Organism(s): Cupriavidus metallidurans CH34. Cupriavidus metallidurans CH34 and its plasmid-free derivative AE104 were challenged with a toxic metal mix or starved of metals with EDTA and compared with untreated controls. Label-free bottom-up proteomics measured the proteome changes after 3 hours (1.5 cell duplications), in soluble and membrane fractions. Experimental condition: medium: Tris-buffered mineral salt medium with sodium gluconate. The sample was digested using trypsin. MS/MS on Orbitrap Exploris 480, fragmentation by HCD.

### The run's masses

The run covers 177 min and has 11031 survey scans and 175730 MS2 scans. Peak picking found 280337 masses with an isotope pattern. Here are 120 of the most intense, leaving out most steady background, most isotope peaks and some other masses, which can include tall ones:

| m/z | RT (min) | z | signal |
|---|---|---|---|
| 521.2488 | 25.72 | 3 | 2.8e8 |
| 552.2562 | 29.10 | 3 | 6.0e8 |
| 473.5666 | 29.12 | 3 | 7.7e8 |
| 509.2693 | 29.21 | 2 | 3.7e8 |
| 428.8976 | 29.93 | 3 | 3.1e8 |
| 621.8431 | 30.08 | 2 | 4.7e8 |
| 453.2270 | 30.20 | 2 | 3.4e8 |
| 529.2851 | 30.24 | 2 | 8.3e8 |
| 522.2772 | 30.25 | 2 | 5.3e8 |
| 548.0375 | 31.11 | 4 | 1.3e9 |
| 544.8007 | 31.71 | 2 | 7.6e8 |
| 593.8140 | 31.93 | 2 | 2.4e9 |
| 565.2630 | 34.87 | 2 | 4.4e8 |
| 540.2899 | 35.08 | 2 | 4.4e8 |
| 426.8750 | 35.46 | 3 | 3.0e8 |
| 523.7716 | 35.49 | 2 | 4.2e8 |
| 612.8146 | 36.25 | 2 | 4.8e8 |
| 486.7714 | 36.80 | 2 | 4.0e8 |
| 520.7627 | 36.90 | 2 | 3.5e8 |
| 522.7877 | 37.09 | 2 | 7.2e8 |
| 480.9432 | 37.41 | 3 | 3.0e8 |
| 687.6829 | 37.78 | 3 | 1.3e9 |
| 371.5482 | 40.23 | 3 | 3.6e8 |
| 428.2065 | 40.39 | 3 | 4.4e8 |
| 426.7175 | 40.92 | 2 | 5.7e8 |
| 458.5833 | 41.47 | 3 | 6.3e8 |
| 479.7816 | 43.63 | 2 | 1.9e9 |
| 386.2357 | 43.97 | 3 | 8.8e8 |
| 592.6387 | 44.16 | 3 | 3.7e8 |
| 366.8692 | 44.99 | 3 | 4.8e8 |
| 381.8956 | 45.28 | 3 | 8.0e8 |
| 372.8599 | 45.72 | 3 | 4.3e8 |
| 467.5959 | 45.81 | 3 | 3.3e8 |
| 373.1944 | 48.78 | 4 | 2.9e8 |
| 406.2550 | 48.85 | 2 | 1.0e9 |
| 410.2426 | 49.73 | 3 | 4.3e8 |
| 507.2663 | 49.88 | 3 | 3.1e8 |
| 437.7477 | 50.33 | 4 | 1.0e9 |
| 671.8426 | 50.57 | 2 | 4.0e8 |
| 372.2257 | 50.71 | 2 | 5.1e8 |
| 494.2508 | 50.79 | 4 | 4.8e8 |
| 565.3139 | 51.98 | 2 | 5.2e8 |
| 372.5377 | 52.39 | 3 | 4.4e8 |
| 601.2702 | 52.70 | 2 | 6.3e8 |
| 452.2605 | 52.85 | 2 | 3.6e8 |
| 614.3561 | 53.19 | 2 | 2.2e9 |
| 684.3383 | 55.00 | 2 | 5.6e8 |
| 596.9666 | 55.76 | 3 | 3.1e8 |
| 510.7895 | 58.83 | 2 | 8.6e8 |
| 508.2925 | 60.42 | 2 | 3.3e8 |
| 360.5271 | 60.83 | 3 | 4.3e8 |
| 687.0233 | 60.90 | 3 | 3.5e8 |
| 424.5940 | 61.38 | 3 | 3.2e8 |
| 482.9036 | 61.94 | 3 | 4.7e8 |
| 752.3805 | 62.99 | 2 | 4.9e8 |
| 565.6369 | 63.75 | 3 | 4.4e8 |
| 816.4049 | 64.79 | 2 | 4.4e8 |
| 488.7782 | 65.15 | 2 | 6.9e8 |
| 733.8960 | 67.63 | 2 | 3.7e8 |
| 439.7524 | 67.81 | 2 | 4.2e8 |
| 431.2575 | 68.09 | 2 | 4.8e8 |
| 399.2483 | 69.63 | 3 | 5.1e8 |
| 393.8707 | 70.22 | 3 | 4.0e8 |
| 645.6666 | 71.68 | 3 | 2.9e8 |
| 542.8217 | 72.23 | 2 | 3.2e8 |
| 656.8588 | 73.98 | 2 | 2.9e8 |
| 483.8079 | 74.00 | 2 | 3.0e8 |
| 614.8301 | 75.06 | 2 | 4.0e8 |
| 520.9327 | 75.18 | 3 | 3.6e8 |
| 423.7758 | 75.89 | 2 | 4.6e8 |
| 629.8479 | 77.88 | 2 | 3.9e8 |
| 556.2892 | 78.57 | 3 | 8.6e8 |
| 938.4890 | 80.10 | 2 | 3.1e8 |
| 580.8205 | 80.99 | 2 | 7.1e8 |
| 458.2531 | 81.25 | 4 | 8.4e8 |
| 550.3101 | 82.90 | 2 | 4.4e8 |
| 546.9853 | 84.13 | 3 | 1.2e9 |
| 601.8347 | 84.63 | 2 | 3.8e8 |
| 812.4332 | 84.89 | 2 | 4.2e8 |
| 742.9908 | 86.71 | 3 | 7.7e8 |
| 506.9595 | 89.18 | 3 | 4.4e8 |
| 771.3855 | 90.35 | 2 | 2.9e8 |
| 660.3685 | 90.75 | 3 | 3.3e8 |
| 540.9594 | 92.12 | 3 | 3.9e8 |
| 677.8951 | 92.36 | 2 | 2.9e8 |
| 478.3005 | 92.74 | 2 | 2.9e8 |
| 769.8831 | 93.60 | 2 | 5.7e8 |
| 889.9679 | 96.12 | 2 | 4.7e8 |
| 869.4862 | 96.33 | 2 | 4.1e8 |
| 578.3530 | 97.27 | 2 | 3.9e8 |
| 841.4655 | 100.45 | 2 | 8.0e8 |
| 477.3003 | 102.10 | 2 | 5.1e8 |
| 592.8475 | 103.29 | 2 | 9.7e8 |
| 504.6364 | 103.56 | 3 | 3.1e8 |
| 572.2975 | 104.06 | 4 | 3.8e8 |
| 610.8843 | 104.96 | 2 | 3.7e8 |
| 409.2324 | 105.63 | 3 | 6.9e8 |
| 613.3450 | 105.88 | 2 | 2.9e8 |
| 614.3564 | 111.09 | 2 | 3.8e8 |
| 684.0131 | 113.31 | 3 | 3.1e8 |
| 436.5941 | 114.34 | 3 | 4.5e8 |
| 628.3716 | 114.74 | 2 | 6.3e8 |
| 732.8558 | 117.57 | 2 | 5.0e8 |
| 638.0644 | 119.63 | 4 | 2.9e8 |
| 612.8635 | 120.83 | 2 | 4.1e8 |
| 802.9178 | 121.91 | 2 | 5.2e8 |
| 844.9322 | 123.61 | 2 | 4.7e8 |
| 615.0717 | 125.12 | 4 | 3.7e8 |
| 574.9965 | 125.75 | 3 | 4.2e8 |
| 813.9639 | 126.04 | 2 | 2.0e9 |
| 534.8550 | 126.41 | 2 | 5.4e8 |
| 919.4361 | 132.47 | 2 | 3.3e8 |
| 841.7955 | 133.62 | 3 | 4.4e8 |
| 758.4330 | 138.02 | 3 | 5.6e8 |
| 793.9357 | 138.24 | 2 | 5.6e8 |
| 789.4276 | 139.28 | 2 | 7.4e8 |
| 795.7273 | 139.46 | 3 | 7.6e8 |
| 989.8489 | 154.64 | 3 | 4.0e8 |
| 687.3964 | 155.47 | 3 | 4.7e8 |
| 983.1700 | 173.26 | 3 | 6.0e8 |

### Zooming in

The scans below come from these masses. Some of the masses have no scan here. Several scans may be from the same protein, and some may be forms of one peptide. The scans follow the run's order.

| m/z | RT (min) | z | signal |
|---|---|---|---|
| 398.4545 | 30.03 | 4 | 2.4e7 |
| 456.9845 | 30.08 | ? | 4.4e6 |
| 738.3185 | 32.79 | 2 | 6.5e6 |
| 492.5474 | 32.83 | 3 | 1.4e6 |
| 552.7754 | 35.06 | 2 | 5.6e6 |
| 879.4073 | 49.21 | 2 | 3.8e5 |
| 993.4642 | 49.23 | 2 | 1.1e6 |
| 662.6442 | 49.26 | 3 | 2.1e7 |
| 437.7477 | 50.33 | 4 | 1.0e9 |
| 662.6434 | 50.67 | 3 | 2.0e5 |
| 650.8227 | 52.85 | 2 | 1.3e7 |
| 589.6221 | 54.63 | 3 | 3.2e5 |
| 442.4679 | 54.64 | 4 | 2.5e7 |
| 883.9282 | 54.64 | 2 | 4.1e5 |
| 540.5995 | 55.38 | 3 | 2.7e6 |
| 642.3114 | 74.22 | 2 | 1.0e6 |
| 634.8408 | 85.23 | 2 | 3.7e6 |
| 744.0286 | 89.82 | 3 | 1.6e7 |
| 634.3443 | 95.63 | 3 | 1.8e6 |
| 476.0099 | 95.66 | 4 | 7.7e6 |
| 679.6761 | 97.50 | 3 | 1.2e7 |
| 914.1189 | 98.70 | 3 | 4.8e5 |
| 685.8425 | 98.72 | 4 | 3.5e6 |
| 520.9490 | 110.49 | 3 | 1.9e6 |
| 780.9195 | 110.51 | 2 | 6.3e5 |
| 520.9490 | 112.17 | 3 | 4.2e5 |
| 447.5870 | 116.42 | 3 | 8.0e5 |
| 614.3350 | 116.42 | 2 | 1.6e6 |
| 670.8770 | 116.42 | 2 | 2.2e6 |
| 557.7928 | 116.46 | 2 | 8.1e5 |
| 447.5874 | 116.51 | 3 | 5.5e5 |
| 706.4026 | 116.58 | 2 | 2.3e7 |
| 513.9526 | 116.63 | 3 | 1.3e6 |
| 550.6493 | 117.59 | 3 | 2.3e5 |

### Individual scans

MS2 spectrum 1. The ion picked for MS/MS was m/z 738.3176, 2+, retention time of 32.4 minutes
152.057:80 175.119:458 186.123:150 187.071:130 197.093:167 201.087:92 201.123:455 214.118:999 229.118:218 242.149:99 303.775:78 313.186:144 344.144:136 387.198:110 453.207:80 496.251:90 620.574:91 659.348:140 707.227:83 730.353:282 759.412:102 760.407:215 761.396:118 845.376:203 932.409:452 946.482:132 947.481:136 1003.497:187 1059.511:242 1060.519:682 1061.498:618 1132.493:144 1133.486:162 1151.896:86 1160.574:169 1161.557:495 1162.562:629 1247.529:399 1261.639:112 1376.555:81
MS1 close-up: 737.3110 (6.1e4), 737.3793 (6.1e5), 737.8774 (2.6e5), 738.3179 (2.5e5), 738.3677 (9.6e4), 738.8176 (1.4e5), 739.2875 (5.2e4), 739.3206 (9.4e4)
Top candidate: VEDAESDAYYASR
Match probability: 0.99
Fragment assignments:
152.057 80 none
175.119 458 y1
186.123 150 none
187.071 130 none
197.093 167 none
201.087 92 none
201.123 455 a2
214.118 999 none
229.118 218 b2
242.149 99 none
303.775 78 none
313.186 144 none
344.144 136 b3
387.198 110 none
453.207 80 none
496.251 90 y4
620.574 91 none
659.348 140 none
707.227 83 none
730.353 282 y6
759.412 102 none
760.407 215 none
761.396 118 none
845.376 203 y7
932.409 452 y8
946.482 132 none
947.481 136 none
1003.497 187 none
1059.511 242 none
1060.519 682 none
1061.498 618 none
1132.493 144 y10
1133.486 162 none
1151.896 86 none
1160.574 169 none
1161.557 495 none
1162.562 629 none
1247.529 399 y11
1261.639 112 none
1376.555 81 y12

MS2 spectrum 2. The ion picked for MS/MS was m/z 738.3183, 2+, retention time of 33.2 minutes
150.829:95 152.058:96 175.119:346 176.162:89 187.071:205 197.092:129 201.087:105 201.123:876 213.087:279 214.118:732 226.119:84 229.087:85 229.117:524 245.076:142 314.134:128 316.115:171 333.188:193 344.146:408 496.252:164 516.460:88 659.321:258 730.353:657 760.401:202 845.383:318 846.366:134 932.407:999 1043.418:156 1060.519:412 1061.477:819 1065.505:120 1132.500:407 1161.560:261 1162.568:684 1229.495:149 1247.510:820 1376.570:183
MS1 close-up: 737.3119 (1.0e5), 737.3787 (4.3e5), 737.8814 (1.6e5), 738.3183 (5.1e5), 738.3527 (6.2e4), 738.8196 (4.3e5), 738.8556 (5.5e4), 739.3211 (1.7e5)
The same precursor as scan 1. The peaks in common include that scan's y1, y4, y6, y7, y8, y10, y11 and y12.
Top candidate: VEDAESDAYYASR
Match probability: 0.99
Fragment assignments:
150.829 95 none
152.058 96 none
175.119 346 y1
176.162 89 none
187.071 205 internal-DA
197.092 129 none
201.087 105 internal-AE
201.123 876 a2
213.087 279 none
214.118 732 none
226.119 84 none
229.087 85 none
229.117 524 b2
245.076 142 internal-ED
314.134 128 none
316.115 171 internal-EDA
333.188 193 y3
344.146 408 b3
496.252 164 y4
516.460 88 none
659.321 258 y5
730.353 657 y6
760.401 202 none
845.383 318 y7
846.366 134 none
932.407 999 y8
1043.418 156 none
1060.519 412 none
1061.477 819 none
1065.505 120 none
1132.500 407 y10
1161.560 261 none
1162.568 684 none
1229.495 149 y11-H2O
1247.510 820 y11
1376.570 183 y12

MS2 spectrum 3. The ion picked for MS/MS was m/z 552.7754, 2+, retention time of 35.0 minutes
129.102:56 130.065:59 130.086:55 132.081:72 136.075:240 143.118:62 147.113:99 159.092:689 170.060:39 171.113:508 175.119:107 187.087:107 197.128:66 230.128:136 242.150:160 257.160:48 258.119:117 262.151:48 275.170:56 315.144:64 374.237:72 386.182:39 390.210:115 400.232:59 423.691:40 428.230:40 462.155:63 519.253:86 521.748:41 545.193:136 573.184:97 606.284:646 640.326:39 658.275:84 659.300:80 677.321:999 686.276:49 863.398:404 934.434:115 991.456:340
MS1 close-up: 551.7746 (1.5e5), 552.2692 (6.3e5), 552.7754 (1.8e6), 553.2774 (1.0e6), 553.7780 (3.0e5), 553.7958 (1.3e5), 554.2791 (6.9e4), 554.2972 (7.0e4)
Top candidate: LGAWASEQSR
Match probability: 0.99
Fragment assignments:
129.102 56 none
130.065 59 none
130.086 55 none
132.081 72 none
136.075 240 none
143.118 62 a2
147.113 99 none
159.092 689 immonium W
170.060 39 none
171.113 508 b2
175.119 107 y1
187.087 107 none
197.128 66 none
230.128 136 none
242.150 160 b3
257.160 48 none
258.119 117 none
262.151 48 y2
275.170 56 none
315.144 64 internal-GAW
374.237 72 none
386.182 39 internal-GAWA
390.210 115 y3
400.232 59 a4
423.691 40 y7-NH3++
428.230 40 b4
462.155 63 none
519.253 86 y4
521.748 41 none
545.193 136 none
573.184 97 none
606.284 646 y5
640.326 39 none
658.275 84 none
659.300 80 none
677.321 999 y6
686.276 49 none
863.398 404 y7
934.434 115 y8
991.456 340 y9

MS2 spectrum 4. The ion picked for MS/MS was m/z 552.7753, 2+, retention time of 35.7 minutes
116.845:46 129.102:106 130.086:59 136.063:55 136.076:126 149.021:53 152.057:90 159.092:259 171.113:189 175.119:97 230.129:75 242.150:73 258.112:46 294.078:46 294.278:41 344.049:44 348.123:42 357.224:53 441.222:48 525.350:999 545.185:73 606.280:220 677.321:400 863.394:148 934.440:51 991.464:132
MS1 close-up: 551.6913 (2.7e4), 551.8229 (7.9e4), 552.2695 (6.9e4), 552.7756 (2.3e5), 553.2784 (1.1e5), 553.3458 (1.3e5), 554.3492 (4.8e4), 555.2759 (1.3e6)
Same precursor as scan 3. Shared peaks include scan 3's b2, b3, y1, y5, y6, y7, y8 and y9.
Top candidate: LGAWASEQSR
Match probability: 0.99
Fragment assignments:
116.845 46 none
129.102 106 none
130.086 59 none
136.063 55 none
136.076 126 none
149.021 53 none
152.057 90 none
159.092 259 immonium W
171.113 189 b2
175.119 97 y1
230.129 75 none
242.150 73 b3
258.112 46 none
294.078 46 none
294.278 41 none
344.049 44 none
348.123 42 none
357.224 53 none
441.222 48 none
525.350 999 none
545.185 73 none
606.280 220 y5
677.321 400 y6
863.394 148 y7
934.440 51 y8
991.464 132 y9

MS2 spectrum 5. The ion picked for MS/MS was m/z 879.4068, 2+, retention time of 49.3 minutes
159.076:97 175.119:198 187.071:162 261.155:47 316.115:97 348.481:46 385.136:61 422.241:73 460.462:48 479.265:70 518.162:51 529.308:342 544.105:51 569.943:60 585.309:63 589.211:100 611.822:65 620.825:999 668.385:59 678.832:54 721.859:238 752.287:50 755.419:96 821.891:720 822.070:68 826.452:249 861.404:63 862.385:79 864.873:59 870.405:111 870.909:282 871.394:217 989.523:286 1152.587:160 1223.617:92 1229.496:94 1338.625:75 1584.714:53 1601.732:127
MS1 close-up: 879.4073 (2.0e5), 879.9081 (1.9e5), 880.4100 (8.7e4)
Top candidate: DAESDAYYASRPLGSR
Match probability: 0.99
Fragment assignments:
159.076 97 a2
175.119 198 y1
187.071 162 b2
261.155 47 none
316.115 97 b3
348.481 46 none
385.136 61 b4-H2O
422.241 73 y8++
460.462 48 none
479.265 70 none
518.162 51 none
529.308 342 y5
544.105 51 none
569.943 60 none
585.309 63 y10++
589.211 100 b6
611.822 65 y11-H2O++
620.825 999 y11++
668.385 59 y6-NH3
678.832 54 none
721.859 238 y13++
752.287 50 b7
755.419 96 y7-NH3
821.891 720 y15++
822.070 68 none
826.452 249 y8-NH3
861.404 63 none
862.385 79 none
864.873 59 none
870.405 111 precursor-H2O++
870.909 282 precursor-NH3++
871.394 217 none
989.523 286 y9-NH3
1152.587 160 y10-NH3
1223.617 92 y11-NH3
1229.496 94 b11
1338.625 75 y12-NH3
1584.714 53 none
1601.732 127 none

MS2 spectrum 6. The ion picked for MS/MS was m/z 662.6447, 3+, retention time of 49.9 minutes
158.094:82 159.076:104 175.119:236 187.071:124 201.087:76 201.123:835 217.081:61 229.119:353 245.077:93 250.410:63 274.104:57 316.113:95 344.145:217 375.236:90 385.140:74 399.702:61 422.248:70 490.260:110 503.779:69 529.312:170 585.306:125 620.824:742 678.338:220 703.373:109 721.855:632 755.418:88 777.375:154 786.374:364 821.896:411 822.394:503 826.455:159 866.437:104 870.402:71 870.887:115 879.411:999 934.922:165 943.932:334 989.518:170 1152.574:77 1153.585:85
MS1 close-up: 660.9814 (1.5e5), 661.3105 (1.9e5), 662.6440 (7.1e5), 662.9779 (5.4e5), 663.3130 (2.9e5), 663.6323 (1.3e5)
Against scan 5, this peptide measures about 228.11 Da heavier. Shared peaks include scan 5's y1, y5, y8++, y10++, y11++, y13++ and y15++.
Top candidate: VEDAESDAYYASRPLGSR
Match probability: 0.99
Fragment assignments:
158.094 82 y1-NH3
159.076 104 internal-AS
175.119 236 y1
187.071 124 internal-DA
201.087 76 internal-AE
201.123 835 a2
217.081 61 internal-ES
229.119 353 b2
245.077 93 internal-ED
250.410 63 none
274.104 57 internal-SDA
316.113 95 internal-EDA
344.145 217 b3
375.236 90 none
385.140 74 none
399.702 61 none
422.248 70 y8++
490.260 110 none
503.779 69 y9++
529.312 170 y5
585.306 125 y10++
620.824 742 y11++
678.338 220 y12++
703.373 109 none
721.855 632 y13++
755.418 88 y7-NH3
777.375 154 y14-H2O++
786.374 364 y14++
821.896 411 y15++
822.394 503 y15++ isotope
826.455 159 y8-NH3
866.437 104 none
870.402 71 y16-H2O++
870.887 115 y16-NH3++
879.411 999 y16++
934.922 165 y17-H2O++
943.932 334 y17++
989.518 170 y9-NH3
1152.574 77 y10-NH3
1153.585 85 y10-NH3 isotope

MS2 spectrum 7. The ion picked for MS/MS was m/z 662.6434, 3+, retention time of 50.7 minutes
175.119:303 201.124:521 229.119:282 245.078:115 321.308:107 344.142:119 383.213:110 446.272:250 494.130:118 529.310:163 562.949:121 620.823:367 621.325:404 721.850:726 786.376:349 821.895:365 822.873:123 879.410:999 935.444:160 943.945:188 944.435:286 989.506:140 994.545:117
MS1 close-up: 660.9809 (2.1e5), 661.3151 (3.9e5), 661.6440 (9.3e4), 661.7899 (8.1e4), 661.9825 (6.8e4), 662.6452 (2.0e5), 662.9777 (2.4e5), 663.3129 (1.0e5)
The same precursor as scan 6. The peaks in common include that scan's b3, y1, y5, y11++, y13++, y14++, y15++ and y16++.
Top candidate: VEDAESDAYYASRPLGSR
Match probability: 0.90
Fragment assignments:
175.119 303 y1
201.124 521 a2
229.119 282 b2
245.078 115 internal-ED
321.308 107 none
344.142 119 b3
383.213 110 none
446.272 250 none
494.130 118 none
529.310 163 y5
562.949 121 none
620.823 367 y11++
621.325 404 y11++ isotope
721.850 726 y13++
786.376 349 y14++
821.895 365 y15++
822.873 123 none
879.410 999 y16++
935.444 160 none
943.945 188 none
944.435 286 none
989.506 140 none
994.545 117 none

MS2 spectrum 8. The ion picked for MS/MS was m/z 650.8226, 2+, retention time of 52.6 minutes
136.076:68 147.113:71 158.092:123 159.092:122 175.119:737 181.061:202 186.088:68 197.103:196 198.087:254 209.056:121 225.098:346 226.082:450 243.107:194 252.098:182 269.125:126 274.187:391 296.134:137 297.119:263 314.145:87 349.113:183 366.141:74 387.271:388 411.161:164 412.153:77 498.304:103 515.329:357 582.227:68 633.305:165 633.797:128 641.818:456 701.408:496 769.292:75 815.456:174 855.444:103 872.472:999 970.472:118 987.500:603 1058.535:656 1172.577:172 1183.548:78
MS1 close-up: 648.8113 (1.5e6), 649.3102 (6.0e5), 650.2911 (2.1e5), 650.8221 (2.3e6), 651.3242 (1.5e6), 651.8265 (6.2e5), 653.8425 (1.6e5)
Top candidate: QNADGNWQIVR
Match probability: 0.99
Fragment assignments:
136.076 68 none
147.113 71 none
158.092 123 y1-NH3
159.092 122 immonium W
175.119 737 y1
181.061 202 none
186.088 68 internal-NA
197.103 196 none
198.087 254 none
209.056 121 none
225.098 346 b2-H2O
226.082 450 b2-NH3
243.107 194 b2
252.098 182 none
269.125 126 none
274.187 391 y2
296.134 137 b3-H2O
297.119 263 b3-NH3
314.145 87 b3
349.113 183 none
366.141 74 none
387.271 388 y3
411.161 164 b4-H2O
412.153 77 none
498.304 103 y4-NH3
515.329 357 y4
582.227 68 b6-H2O
633.305 165 none
633.797 128 none
641.818 456 precursor-H2O++
701.408 496 y5
769.292 75 b7-NH3
815.456 174 y6
855.444 103 y7-NH3
872.472 999 y7
970.472 118 y8-NH3
987.500 603 y8
1058.535 656 y9
1172.577 172 y10
1183.548 78 none

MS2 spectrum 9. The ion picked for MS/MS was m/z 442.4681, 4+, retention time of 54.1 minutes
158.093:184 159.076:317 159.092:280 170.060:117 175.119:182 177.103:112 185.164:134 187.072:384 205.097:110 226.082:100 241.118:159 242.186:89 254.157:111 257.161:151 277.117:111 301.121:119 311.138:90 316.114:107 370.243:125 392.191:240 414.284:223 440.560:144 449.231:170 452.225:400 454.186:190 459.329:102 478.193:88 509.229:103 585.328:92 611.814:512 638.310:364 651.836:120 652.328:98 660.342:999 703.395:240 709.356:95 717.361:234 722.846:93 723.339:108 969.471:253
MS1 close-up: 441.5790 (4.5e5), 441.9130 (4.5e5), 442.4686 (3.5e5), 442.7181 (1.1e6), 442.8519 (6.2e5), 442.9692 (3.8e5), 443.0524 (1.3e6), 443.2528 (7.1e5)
Top candidate: FGENPPRPPHWGGYR
Match probability: 0.99
Fragment assignments:
158.093 184 y1-NH3
159.076 317 internal-GE-CO
159.092 280 immonium W
170.060 117 none
175.119 182 y1
177.103 112 a2
185.164 134 none
187.072 384 internal-GE
205.097 110 b2
226.082 100 none
241.118 159 none
242.186 89 none
254.157 111 none
257.161 151 none
277.117 111 none
301.121 119 none
311.138 90 none
316.114 107 none
370.243 125 none
392.191 240 none
414.284 223 none
440.560 144 y11+++
449.231 170 none
452.225 400 y4
454.186 190 none
459.329 102 none
478.193 88 none
509.229 103 none
585.328 92 internal-PRPPH
611.814 512 y10++
638.310 364 y5
651.836 120 none
652.328 98 none
660.342 999 y11++
703.395 240 none
709.356 95 none
717.361 234 y12++
722.846 93 none
723.339 108 none
969.471 253 y8

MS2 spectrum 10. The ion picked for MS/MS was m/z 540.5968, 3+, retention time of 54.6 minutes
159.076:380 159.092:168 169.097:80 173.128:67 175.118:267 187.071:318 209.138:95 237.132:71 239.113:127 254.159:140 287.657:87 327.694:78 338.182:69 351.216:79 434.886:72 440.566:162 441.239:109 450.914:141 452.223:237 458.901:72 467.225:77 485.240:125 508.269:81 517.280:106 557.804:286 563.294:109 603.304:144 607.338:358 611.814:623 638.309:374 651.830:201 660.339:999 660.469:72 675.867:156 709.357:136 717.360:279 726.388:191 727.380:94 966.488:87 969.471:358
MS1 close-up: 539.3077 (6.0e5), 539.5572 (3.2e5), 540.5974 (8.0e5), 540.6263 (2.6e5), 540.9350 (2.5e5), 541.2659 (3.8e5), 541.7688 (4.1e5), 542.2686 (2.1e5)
Compared with scan 9, this peptide measures about 147.07 Da lighter. Recurring here: that scan's y1, y4, y5, y8, y10++, y11++, y11+++ and y12++.
Top candidate: GENPPRPPHWGGYR
Match probability: 0.99
Fragment assignments:
159.076 380 a2
159.092 168 immonium W
169.097 80 none
173.128 67 none
175.118 267 y1
187.071 318 b2
209.138 95 none
237.132 71 none
239.113 127 none
254.159 140 internal-PR
287.657 87 none
327.694 78 none
338.182 69 y2
351.216 79 internal-PPR
434.886 72 none
440.566 162 y11+++
441.239 109 none
450.914 141 none
452.223 237 y4
458.901 72 none
467.225 77 none
485.240 125 y8++
508.269 81 none
517.280 106 none
557.804 286 none
563.294 109 y9++
603.304 144 y10-NH3++
607.338 358 none
611.814 623 y10++
638.309 374 y5
651.830 201 y11-NH3++
660.339 999 y11++
660.469 72 none
675.867 156 none
709.357 136 none
717.360 279 y12++
726.388 191 none
727.380 94 none
966.488 87 none
969.471 358 y8

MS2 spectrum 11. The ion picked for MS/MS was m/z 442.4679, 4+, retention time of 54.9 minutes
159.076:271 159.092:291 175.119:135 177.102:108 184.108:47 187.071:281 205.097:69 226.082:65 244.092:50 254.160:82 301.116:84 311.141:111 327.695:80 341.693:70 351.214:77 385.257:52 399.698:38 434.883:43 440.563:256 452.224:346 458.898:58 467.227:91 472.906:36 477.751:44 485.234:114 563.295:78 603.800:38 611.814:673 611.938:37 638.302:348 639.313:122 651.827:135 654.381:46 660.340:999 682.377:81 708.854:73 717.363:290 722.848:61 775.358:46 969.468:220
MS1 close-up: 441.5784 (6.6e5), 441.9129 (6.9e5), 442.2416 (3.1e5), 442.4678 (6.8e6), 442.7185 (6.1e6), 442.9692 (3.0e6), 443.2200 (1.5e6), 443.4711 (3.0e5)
Same precursor as scan 9. Recurring here: scan 9's y1, y4, y5, y8, y10++, y11++, y11+++ and y12++.
Top candidate: FGENPPRPPHWGGYR
Match probability: 0.99
Fragment assignments:
159.076 271 internal-GE-CO
159.092 291 immonium W
175.119 135 y1
177.102 108 a2
184.108 47 none
187.071 281 internal-GE
205.097 69 b2
226.082 65 internal-EN-H2O
244.092 50 internal-EN
254.160 82 internal-PR
301.116 84 internal-GEN
311.141 111 y5-NH3++
327.695 80 none
341.693 70 none
351.214 77 internal-PPR
385.257 52 none
399.698 38 b7++
434.883 43 none
440.563 256 y11+++
452.224 346 y4
458.898 58 none
467.227 91 none
472.906 36 none
477.751 44 none
485.234 114 y8++
563.295 78 none
603.800 38 none
611.814 673 y10++
611.938 37 none
638.302 348 y5
639.313 122 none
651.827 135 y11-NH3++
654.381 46 none
660.340 999 y11++
682.377 81 internal-PPRPPH
708.854 73 y12-NH3++
717.363 290 y12++
722.848 61 none
775.358 46 y6
969.468 220 y8

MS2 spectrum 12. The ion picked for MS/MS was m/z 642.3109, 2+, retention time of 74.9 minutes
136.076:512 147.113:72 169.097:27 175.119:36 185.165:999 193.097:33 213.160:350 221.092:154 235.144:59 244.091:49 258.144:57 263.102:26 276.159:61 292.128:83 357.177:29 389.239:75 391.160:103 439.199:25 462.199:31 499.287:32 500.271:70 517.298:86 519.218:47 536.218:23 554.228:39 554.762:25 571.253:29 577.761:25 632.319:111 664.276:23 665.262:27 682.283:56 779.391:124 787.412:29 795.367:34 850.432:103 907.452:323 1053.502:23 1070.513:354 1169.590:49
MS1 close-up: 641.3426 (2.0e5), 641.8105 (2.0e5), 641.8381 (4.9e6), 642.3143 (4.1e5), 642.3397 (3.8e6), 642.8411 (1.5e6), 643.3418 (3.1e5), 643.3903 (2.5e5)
Top candidate: (pyro)-QNADGNWQIVR
Match probability: 0.60
Fragment assignments:
136.076 512 none
147.113 72 none
169.097 27 none
175.119 36 y1
185.165 999 none
193.097 33 none
213.160 350 none
221.092 154 none
235.144 59 none
244.091 49 none
258.144 57 none
263.102 26 none
276.159 61 none
292.128 83 none
357.177 29 none
389.239 75 none
391.160 103 none
439.199 25 none
462.199 31 none
499.287 32 none
500.271 70 none
517.298 86 none
519.218 47 none
536.218 23 none
554.228 39 none
554.762 25 none
571.253 29 none
577.761 25 none
632.319 111 none
664.276 23 none
665.262 27 none
682.283 56 none
779.391 124 none
787.412 29 none
795.367 34 none
850.432 103 none
907.452 323 none
1053.502 23 none
1070.513 354 none
1169.590 49 none
Probably mixed in: IVYGAFDQIEK [z=2] - y1 (147.113); b2 (213.160); y3 (389.239); y4 (517.298); y6 (779.391); y7 (850.432); y8 (907.452); y9 (1070.513); y10 (1169.590)

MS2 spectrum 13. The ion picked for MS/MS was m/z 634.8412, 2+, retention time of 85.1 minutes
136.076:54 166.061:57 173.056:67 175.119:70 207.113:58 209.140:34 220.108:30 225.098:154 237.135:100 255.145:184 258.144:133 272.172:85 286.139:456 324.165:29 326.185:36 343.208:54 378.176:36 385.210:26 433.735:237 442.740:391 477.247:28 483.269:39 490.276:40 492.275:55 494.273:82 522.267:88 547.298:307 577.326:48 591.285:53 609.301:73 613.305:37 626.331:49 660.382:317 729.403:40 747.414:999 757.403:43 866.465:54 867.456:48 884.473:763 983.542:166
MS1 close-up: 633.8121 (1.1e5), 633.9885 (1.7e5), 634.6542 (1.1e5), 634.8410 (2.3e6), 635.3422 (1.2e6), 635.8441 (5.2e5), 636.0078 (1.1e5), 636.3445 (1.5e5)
Top candidate: KDVLEHFGAPR
Match probability: 0.90
Fragment assignments:
136.076 54 none
166.061 57 none
173.056 67 none
175.119 70 y1
207.113 58 none
209.140 34 none
220.108 30 none
225.098 154 none
237.135 100 none
255.145 184 y2-NH3
258.144 133 none
272.172 85 y2
286.139 456 none
324.165 29 none
326.185 36 y3-NH3
343.208 54 y3
378.176 36 none
385.210 26 none
433.735 237 none
442.740 391 none
477.247 28 none
483.269 39 none
490.276 40 none
492.275 55 none
494.273 82 none
522.267 88 none
547.298 307 y5
577.326 48 none
591.285 53 none
609.301 73 none
613.305 37 none
626.331 49 precursor-NH3++
660.382 317 none
729.403 40 none
747.414 999 none
757.403 43 none
866.465 54 none
867.456 48 none
884.473 763 none
983.542 166 none

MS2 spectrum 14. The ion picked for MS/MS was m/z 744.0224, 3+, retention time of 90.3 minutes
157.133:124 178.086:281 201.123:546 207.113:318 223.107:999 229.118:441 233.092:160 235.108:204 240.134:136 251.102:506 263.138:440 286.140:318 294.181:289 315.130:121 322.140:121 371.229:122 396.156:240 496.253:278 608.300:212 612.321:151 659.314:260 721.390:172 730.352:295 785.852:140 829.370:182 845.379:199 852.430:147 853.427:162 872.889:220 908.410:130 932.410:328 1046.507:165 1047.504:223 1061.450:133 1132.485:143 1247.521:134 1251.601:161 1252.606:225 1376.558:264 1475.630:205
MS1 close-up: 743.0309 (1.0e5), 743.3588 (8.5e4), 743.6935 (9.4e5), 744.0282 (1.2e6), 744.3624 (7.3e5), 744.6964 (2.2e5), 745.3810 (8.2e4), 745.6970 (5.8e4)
Relative to scan 2, the neutral mass is about 754.42 Da heavier. Recurring here: scan 2's y4, y5, y6, y7, y8, y10, y11 and y12.
Top candidate: VEGIVEKVEDAESDAYYASR
Match probability: 0.99
Fragment assignments:
157.133 124 none
178.086 281 none
201.123 546 a2
207.113 318 none
223.107 999 none
229.118 441 b2
233.092 160 none
235.108 204 none
240.134 136 none
251.102 506 none
263.138 440 none
286.140 318 b3
294.181 289 none
315.130 121 none
322.140 121 internal-YAS
371.229 122 none
396.156 240 none
496.253 278 y4
608.300 212 none
612.321 151 none
659.314 260 y5
721.390 172 none
730.352 295 y6
785.852 140 none
829.370 182 none
845.379 199 y7
852.430 147 none
853.427 162 none
872.889 220 none
908.410 130 none
932.410 328 y8
1046.507 165 none
1047.504 223 none
1061.450 133 y9
1132.485 143 y10
1247.521 134 y11
1251.601 161 none
1252.606 225 none
1376.558 264 y12
1475.630 205 y13

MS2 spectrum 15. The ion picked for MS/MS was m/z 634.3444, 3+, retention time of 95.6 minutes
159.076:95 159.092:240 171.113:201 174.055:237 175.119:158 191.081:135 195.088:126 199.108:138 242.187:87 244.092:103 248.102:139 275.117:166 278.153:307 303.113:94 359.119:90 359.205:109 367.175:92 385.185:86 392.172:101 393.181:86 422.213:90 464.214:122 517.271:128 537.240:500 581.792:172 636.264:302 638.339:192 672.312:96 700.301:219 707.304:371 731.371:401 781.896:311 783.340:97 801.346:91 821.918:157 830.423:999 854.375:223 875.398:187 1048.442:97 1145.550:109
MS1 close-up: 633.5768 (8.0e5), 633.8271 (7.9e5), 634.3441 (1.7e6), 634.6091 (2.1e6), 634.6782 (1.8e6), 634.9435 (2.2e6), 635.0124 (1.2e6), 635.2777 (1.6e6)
Top candidate: LKPTWIEFWQGRPSR
Match probability: 0.99
Fragment assignments:
159.076 95 none
159.092 240 immonium W
171.113 201 internal-PT-CO
174.055 237 none
175.119 158 y1
191.081 135 none
195.088 126 none
199.108 138 internal-PT
242.187 87 b2
244.092 103 none
248.102 139 none
275.117 166 none
278.153 307 y5-NH3++
303.113 94 none
359.119 90 none
359.205 109 y3
367.175 92 internal-PTW-H2O
385.185 86 internal-PTW
392.172 101 none
393.181 86 none
422.213 90 none
464.214 122 none
517.271 128 y8++
537.240 500 none
581.792 172 y9++
636.264 302 none
638.339 192 y10++
672.312 96 none
700.301 219 none
707.304 371 none
731.371 401 y11++
781.896 311 y12++
783.340 97 none
801.346 91 none
821.918 157 y13-NH3++
830.423 999 y13++
854.375 223 none
875.398 187 none
1048.442 97 none
1145.550 109 y9-NH3

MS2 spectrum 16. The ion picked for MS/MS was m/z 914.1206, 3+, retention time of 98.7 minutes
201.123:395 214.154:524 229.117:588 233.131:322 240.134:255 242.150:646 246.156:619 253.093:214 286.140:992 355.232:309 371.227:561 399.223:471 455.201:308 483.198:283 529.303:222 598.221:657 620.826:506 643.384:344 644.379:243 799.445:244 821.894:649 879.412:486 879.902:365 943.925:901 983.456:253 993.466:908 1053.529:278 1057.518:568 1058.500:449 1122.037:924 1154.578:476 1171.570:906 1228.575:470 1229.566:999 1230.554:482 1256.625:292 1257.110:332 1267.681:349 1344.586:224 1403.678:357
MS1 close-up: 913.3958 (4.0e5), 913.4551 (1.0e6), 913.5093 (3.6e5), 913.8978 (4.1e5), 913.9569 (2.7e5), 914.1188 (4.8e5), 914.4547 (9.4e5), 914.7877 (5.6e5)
Against scan 6, this peptide measures about 754.43 Da heavier. The peaks in common include that scan's b2, y5, y11++, y15++, y16++ and y17++.
Top candidate: VEGIVEKVEDAESDAYYASRPLGSR
Match probability: 0.90
Fragment assignments:
201.123 395 a2
214.154 524 none
229.117 588 b2
233.131 322 none
240.134 255 none
242.150 646 none
246.156 619 none
253.093 214 none
286.140 992 b3
355.232 309 none
371.227 561 a4
399.223 471 b4
455.201 308 none
483.198 283 none
529.303 222 y5
598.221 657 none
620.826 506 y11++
643.384 344 none
644.379 243 none
799.445 244 none
821.894 649 y15++
879.412 486 y16++
879.902 365 none
943.925 901 y17++
983.456 253 none
993.466 908 y18++
1053.529 278 none
1057.518 568 y19++
1058.500 449 none
1122.037 924 y20++
1154.578 476 none
1171.570 906 y21++
1228.575 470 none
1229.566 999 none
1230.554 482 none
1256.625 292 y23++
1257.110 332 none
1267.681 349 none
1344.586 224 none
1403.678 357 none

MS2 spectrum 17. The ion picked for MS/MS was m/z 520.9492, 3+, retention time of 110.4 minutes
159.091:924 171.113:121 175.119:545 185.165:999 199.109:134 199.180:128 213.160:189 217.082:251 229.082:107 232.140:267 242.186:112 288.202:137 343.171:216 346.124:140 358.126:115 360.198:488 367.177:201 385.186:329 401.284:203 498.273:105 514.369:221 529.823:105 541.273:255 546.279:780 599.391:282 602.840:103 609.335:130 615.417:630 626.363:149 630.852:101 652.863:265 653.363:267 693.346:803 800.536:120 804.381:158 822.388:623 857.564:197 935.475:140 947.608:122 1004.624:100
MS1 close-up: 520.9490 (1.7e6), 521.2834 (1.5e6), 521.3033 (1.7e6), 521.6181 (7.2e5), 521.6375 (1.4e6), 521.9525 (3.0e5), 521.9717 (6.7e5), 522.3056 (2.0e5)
Top candidate: LKPTWIEFWQGR
Match probability: 0.99
Fragment assignments:
159.091 924 immonium W
171.113 121 internal-PT-CO
175.119 545 y1
185.165 999 none
199.109 134 internal-PT
199.180 128 none
213.160 189 none
217.082 251 none
229.082 107 none
232.140 267 y2
242.186 112 b2
288.202 137 none
343.171 216 y3-NH3
346.124 140 none
358.126 115 none
360.198 488 y3
367.177 201 internal-PTW-H2O
385.186 329 internal-PTW
401.284 203 none
498.273 105 internal-PTWI
514.369 221 none
529.823 105 none
541.273 255 none
546.279 780 y4
599.391 282 none
602.840 103 none
609.335 130 b5-NH3
615.417 630 none
626.363 149 b5
630.852 101 none
652.863 265 none
653.363 267 none
693.346 803 y5
800.536 120 none
804.381 158 y6-H2O
822.388 623 y6
857.564 197 none
935.475 140 y7
947.608 122 none
1004.624 100 none

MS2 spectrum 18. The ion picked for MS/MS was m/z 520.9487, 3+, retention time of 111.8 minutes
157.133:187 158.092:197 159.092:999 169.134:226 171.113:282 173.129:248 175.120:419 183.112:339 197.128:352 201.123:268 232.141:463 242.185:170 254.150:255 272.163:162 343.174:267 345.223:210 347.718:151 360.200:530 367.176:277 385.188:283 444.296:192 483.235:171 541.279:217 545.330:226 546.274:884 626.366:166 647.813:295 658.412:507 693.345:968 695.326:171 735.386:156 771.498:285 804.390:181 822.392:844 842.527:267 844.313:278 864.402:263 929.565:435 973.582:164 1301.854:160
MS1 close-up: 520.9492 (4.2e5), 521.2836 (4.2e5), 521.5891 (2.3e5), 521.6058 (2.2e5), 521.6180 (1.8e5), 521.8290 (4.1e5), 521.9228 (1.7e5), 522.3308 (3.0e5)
Same precursor as scan 17. The peaks in common include scan 17's b2, b5, y1, y2, y3, y4, y5 and y6.
Top candidate: LKPTWIEFWQGR
Match probability: 0.99
Fragment assignments:
157.133 187 none
158.092 197 y1-NH3
159.092 999 immonium W
169.134 226 none
171.113 282 none
173.129 248 none
175.120 419 y1
183.112 339 none
197.128 352 none
201.123 268 none
232.141 463 y2
242.185 170 b2
254.150 255 none
272.163 162 none
343.174 267 y3-NH3
345.223 210 none
347.718 151 none
360.200 530 y3
367.176 277 internal-PTW-H2O
385.188 283 internal-PTW
444.296 192 none
483.235 171 none
541.279 217 none
545.330 226 none
546.274 884 y4
626.366 166 b5
647.813 295 none
658.412 507 none
693.345 968 y5
695.326 171 none
735.386 156 none
771.498 285 none
804.390 181 y6-H2O
822.392 844 y6
842.527 267 none
844.313 278 none
864.402 263 none
929.565 435 none
973.582 164 none
1301.854 160 none

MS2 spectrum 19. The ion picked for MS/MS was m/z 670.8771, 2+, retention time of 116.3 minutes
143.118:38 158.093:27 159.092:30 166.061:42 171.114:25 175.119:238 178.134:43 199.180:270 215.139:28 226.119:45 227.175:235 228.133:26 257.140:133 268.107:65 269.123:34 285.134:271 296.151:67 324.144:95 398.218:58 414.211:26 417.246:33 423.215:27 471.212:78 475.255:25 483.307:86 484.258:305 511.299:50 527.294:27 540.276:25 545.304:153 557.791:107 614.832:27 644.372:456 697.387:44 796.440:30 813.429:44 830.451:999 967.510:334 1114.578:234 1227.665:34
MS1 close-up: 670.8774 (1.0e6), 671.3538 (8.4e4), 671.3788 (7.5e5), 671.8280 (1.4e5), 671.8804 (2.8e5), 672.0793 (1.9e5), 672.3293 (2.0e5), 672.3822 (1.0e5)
Top candidate: LLFHWVQLER
Match probability: 0.99
Fragment assignments:
143.118 38 none
158.093 27 y1-NH3
159.092 30 immonium W
166.061 42 none
171.114 25 none
175.119 238 y1
178.134 43 none
199.180 270 a2
215.139 28 none
226.119 45 none
227.175 235 b2
228.133 26 internal-VQ
257.140 133 internal-FH-CO
268.107 65 none
269.123 34 none
285.134 271 internal-FH
296.151 67 internal-HW-CO
324.144 95 internal-HW
398.218 58 internal-LFH
414.211 26 internal-WVQ
417.246 33 y3
423.215 27 internal-HWV
471.212 78 internal-FHW
475.255 25 y7-H2O++
483.307 86 a4
484.258 305 y7++
511.299 50 b4
527.294 27 y4-H2O
540.276 25 none
545.304 153 y4
557.791 107 y8++
614.832 27 none
644.372 456 y5
697.387 44 b5
796.440 30 none
813.429 44 y6-NH3
830.451 999 y6
967.510 334 y7
1114.578 234 y8
1227.665 34 y9

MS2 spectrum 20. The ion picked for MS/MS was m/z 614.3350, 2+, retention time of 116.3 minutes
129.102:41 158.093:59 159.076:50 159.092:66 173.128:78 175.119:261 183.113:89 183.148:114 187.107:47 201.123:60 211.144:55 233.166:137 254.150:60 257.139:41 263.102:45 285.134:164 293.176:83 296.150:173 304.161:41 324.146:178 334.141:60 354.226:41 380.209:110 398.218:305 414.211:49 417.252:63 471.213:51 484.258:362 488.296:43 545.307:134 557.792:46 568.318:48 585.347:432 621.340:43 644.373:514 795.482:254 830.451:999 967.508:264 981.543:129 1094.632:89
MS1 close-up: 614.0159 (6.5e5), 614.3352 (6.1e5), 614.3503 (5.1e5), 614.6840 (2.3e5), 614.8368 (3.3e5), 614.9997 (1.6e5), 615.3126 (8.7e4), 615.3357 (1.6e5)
Against scan 19, this peptide measures about 113.08 Da lighter. The two peak together, so the shorter may have broken off the longer in the ion source. The peaks in common include that scan's y1, y4, y5, y6, y7, y7++ and y8++. Moved by the same mass: that scan's b4 to 398.218 (b3 here), y3 to 304.161 (y2 here).
Top candidate: LFHWVQLER
Match probability: 0.99
Fragment assignments:
129.102 41 none
158.093 59 y1-NH3
159.076 50 none
159.092 66 immonium W
173.128 78 none
175.119 261 y1
183.113 89 none
183.148 114 none
187.107 47 none
201.123 60 none
211.144 55 none
233.166 137 a2
254.150 60 none
257.139 41 internal-FH-CO
263.102 45 none
285.134 164 internal-FH
293.176 83 none
296.150 173 internal-HW-CO
304.161 41 y2
324.146 178 internal-HW
334.141 60 none
354.226 41 none
380.209 110 b3-H2O
398.218 305 b3
414.211 49 internal-WVQ
417.252 63 none
471.213 51 internal-FHW
484.258 362 y7++
488.296 43 none
545.307 134 y4
557.792 46 y8++
568.318 48 none
585.347 432 none
621.340 43 none
644.373 514 y5
795.482 254 none
830.451 999 y6
967.508 264 y7
981.543 129 none
1094.632 89 none

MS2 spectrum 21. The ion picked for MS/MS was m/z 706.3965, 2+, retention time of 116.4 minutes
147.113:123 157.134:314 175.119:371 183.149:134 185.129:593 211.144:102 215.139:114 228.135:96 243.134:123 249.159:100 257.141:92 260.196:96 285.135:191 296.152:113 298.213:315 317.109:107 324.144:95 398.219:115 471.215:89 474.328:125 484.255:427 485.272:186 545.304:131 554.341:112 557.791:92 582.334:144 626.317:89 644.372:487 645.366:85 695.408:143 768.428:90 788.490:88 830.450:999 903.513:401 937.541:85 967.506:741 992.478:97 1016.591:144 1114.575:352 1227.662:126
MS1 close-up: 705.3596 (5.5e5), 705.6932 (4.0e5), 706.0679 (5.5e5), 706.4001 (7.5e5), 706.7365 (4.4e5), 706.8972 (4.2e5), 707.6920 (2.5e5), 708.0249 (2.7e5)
Compared with scan 19, the neutral mass is about 71.04 Da heavier. Recurring here: that scan's y4, y5, y6, y7, y7++, y8, y8++ and y9. Shifted by that mass: that scan's b2 to 298.213 (b3 here), b4 to 582.334 (b5 here), b5 to 768.428 (b6 here).
Top candidate: ALLFHWVQLER
Match probability: 0.99
Fragment assignments:
147.113 123 none
157.134 314 a2
175.119 371 y1
183.149 134 none
185.129 593 b2
211.144 102 none
215.139 114 internal-LE-CO
228.135 96 internal-VQ
243.134 123 internal-LE
249.159 100 none
257.141 92 internal-FH-CO
260.196 96 none
285.135 191 internal-FH
296.152 113 internal-HW-CO
298.213 315 b3
317.109 107 none
324.144 95 internal-HW
398.219 115 internal-LFH
471.215 89 internal-FHW
474.328 125 none
484.255 427 y7++
485.272 186 none
545.304 131 y4
554.341 112 a5
557.791 92 y8++
582.334 144 b5
626.317 89 none
644.372 487 y5
645.366 85 none
695.408 143 none
768.428 90 b6
788.490 88 none
830.450 999 y6
903.513 401 none
937.541 85 none
967.506 741 y7
992.478 97 none
1016.591 144 none
1114.575 352 y8
1227.662 126 y9

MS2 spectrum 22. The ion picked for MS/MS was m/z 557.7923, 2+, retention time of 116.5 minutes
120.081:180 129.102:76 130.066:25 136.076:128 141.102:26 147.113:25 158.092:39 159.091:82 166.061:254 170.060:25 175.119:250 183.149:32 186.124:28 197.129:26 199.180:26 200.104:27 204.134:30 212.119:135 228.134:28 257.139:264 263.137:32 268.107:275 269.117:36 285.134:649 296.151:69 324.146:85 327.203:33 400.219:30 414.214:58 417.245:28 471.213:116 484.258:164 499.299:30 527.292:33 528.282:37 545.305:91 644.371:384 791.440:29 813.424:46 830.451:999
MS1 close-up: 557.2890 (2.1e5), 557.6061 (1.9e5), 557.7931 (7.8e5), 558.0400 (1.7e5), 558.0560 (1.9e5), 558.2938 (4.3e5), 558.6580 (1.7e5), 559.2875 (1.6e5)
Against scan 20, the neutral mass is about 113.09 Da lighter. Shared peaks include scan 20's y1, y4, y5, y6 and y7++. Shifted by that mass: scan 20's b3 to 285.134 (b2 here).
Top candidate: FHWVQLER
Match probability: 0.99
Fragment assignments:
120.081 180 immonium F
129.102 76 none
130.066 25 none
136.076 128 none
141.102 26 none
147.113 25 none
158.092 39 y1-NH3
159.091 82 immonium W
166.061 254 none
170.060 25 none
175.119 250 y1
183.149 32 none
186.124 28 none
197.129 26 none
199.180 26 none
200.104 27 none
204.134 30 none
212.119 135 none
228.134 28 internal-VQ
257.139 264 a2
263.137 32 none
268.107 275 none
269.117 36 none
285.134 649 b2
296.151 69 internal-HW-CO
324.146 85 internal-HW
327.203 33 none
400.219 30 y3-NH3
414.214 58 internal-WVQ
417.245 28 y3
471.213 116 b3
484.258 164 y7++
499.299 30 none
527.292 33 y4-H2O
528.282 37 y4-NH3
545.305 91 y4
644.371 384 y5
791.440 29 none
813.424 46 y6-NH3
830.451 999 y6

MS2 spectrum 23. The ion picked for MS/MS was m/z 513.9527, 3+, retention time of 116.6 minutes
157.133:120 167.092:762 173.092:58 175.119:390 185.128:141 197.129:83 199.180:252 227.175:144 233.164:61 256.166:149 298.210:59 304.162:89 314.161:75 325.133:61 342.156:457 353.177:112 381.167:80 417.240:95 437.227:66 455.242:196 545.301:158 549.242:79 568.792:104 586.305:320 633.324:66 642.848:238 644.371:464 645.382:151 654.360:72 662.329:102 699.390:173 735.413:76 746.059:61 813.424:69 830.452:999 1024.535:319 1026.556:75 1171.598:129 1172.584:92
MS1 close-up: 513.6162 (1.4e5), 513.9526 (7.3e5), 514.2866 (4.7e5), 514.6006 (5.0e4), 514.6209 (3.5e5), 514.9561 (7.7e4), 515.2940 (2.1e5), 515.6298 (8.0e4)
Against scan 21, the neutral mass is about 128.06 Da heavier. The peaks in common include scan 21's y1, y4, y5 and y6.
Top candidate: AALLFH(cam)WVQLER
Match probability: 0.90
Fragment assignments:
157.133 120 internal-AL-CO
167.092 762 none
173.092 58 none
175.119 390 y1
185.128 141 internal-AL
197.129 83 none
199.180 252 internal-LL-CO
227.175 144 internal-LL
233.164 61 none
256.166 149 b3
298.210 59 internal-ALL
304.162 89 y2
314.161 75 internal-FH(cam)-CO
325.133 61 none
342.156 457 internal-FH(cam)
353.177 112 none
381.167 80 internal-H(cam)W
417.240 95 y3
437.227 66 none
455.242 196 internal-LFH(cam)
545.301 158 y4
549.242 79 none
568.792 104 none
586.305 320 y8++
633.324 66 none
642.848 238 y9++
644.371 464 y5
645.382 151 none
654.360 72 none
662.329 102 none
699.390 173 y10++
735.413 76 none
746.059 61 none
813.424 69 y6-NH3
830.452 999 y6
1024.535 319 y7
1026.556 75 none
1171.598 129 y8
1172.584 92 none

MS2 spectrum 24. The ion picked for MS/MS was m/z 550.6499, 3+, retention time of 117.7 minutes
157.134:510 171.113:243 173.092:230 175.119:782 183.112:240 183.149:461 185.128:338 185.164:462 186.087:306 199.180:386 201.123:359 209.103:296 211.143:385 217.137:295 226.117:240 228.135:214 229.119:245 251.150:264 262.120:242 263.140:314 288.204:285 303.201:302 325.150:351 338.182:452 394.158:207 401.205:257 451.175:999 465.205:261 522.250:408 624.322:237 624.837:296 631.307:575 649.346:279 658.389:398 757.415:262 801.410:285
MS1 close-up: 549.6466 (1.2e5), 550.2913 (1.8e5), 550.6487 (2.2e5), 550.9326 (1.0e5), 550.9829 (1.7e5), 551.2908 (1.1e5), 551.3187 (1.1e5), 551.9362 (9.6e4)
Top candidate: none found

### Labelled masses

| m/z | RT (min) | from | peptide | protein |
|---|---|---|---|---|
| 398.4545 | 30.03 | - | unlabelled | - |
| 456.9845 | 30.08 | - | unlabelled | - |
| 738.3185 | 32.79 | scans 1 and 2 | VEDAESDAYYASR | pdxH |
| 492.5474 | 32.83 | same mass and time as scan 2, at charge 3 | VEDAESDAYYASR | pdxH |
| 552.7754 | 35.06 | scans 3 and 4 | LGAWASEQSR | pdxH |
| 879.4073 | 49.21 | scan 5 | DAESDAYYASRPLGSR | pdxH |
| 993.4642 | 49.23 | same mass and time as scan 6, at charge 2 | VEDAESDAYYASRPLGSR | pdxH |
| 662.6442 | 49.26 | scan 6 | VEDAESDAYYASRPLGSR | pdxH |
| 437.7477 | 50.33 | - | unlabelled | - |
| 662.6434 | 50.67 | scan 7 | VEDAESDAYYASRPLGSR | pdxH |
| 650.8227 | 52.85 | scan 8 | QNADGNWQIVR | pdxH |
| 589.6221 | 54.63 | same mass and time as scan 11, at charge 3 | FGENPPRPPHWGGYR | pdxH |
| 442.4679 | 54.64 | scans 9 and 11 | FGENPPRPPHWGGYR | pdxH |
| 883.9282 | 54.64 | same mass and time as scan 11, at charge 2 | FGENPPRPPHWGGYR | pdxH |
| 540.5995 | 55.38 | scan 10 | GENPPRPPHWGGYR | pdxH |
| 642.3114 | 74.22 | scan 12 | (pyro)-QNADGNWQIVR (uncertain) | pdxH, if the peptide is right |
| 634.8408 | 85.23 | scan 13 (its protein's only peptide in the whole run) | KDVLEHFGAPR | Lipoprotein (Q1LPX1) (rests on one peptide) |
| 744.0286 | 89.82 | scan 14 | VEGIVEKVEDAESDAYYASR | pdxH |
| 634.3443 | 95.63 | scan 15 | LKPTWIEFWQGRPSR | pdxH |
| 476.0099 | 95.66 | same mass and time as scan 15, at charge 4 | LKPTWIEFWQGRPSR | pdxH |
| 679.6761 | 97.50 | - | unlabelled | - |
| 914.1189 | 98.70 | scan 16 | VEGIVEKVEDAESDAYYASRPLGSR | pdxH |
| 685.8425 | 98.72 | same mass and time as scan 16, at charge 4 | VEGIVEKVEDAESDAYYASRPLGSR | pdxH |
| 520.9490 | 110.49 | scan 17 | LKPTWIEFWQGR | pdxH |
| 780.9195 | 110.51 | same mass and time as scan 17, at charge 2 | LKPTWIEFWQGR | pdxH |
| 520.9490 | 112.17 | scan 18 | LKPTWIEFWQGR | pdxH |
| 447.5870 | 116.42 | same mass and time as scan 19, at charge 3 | LLFHWVQLER | pdxH |
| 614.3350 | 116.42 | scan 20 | LFHWVQLER | pdxH |
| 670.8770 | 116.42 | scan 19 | LLFHWVQLER | pdxH |
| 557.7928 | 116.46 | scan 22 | FHWVQLER | pdxH |
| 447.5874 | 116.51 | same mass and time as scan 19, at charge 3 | LLFHWVQLER | pdxH |
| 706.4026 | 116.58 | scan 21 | ALLFHWVQLER | pdxH |
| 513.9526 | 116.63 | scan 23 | AALLFH(cam)WVQLER | pdxH |
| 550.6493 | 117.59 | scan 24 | unlabelled | - |

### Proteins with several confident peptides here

- Scans 1, 2, 3, 4, 5, 6, 7, 8, 9, 10, 11, 14, 15, 16, 17, 18, 19, 20, 21, 22 and 23: 16 peptides of Pyridoxine/pyridoxamine 5'-phosphate oxidase (pdxH, Q1LK07). These scans cover residues 93-104, 108-142, 161-190 and 199-209 of its 212 residues. Scan 12 may belong here too.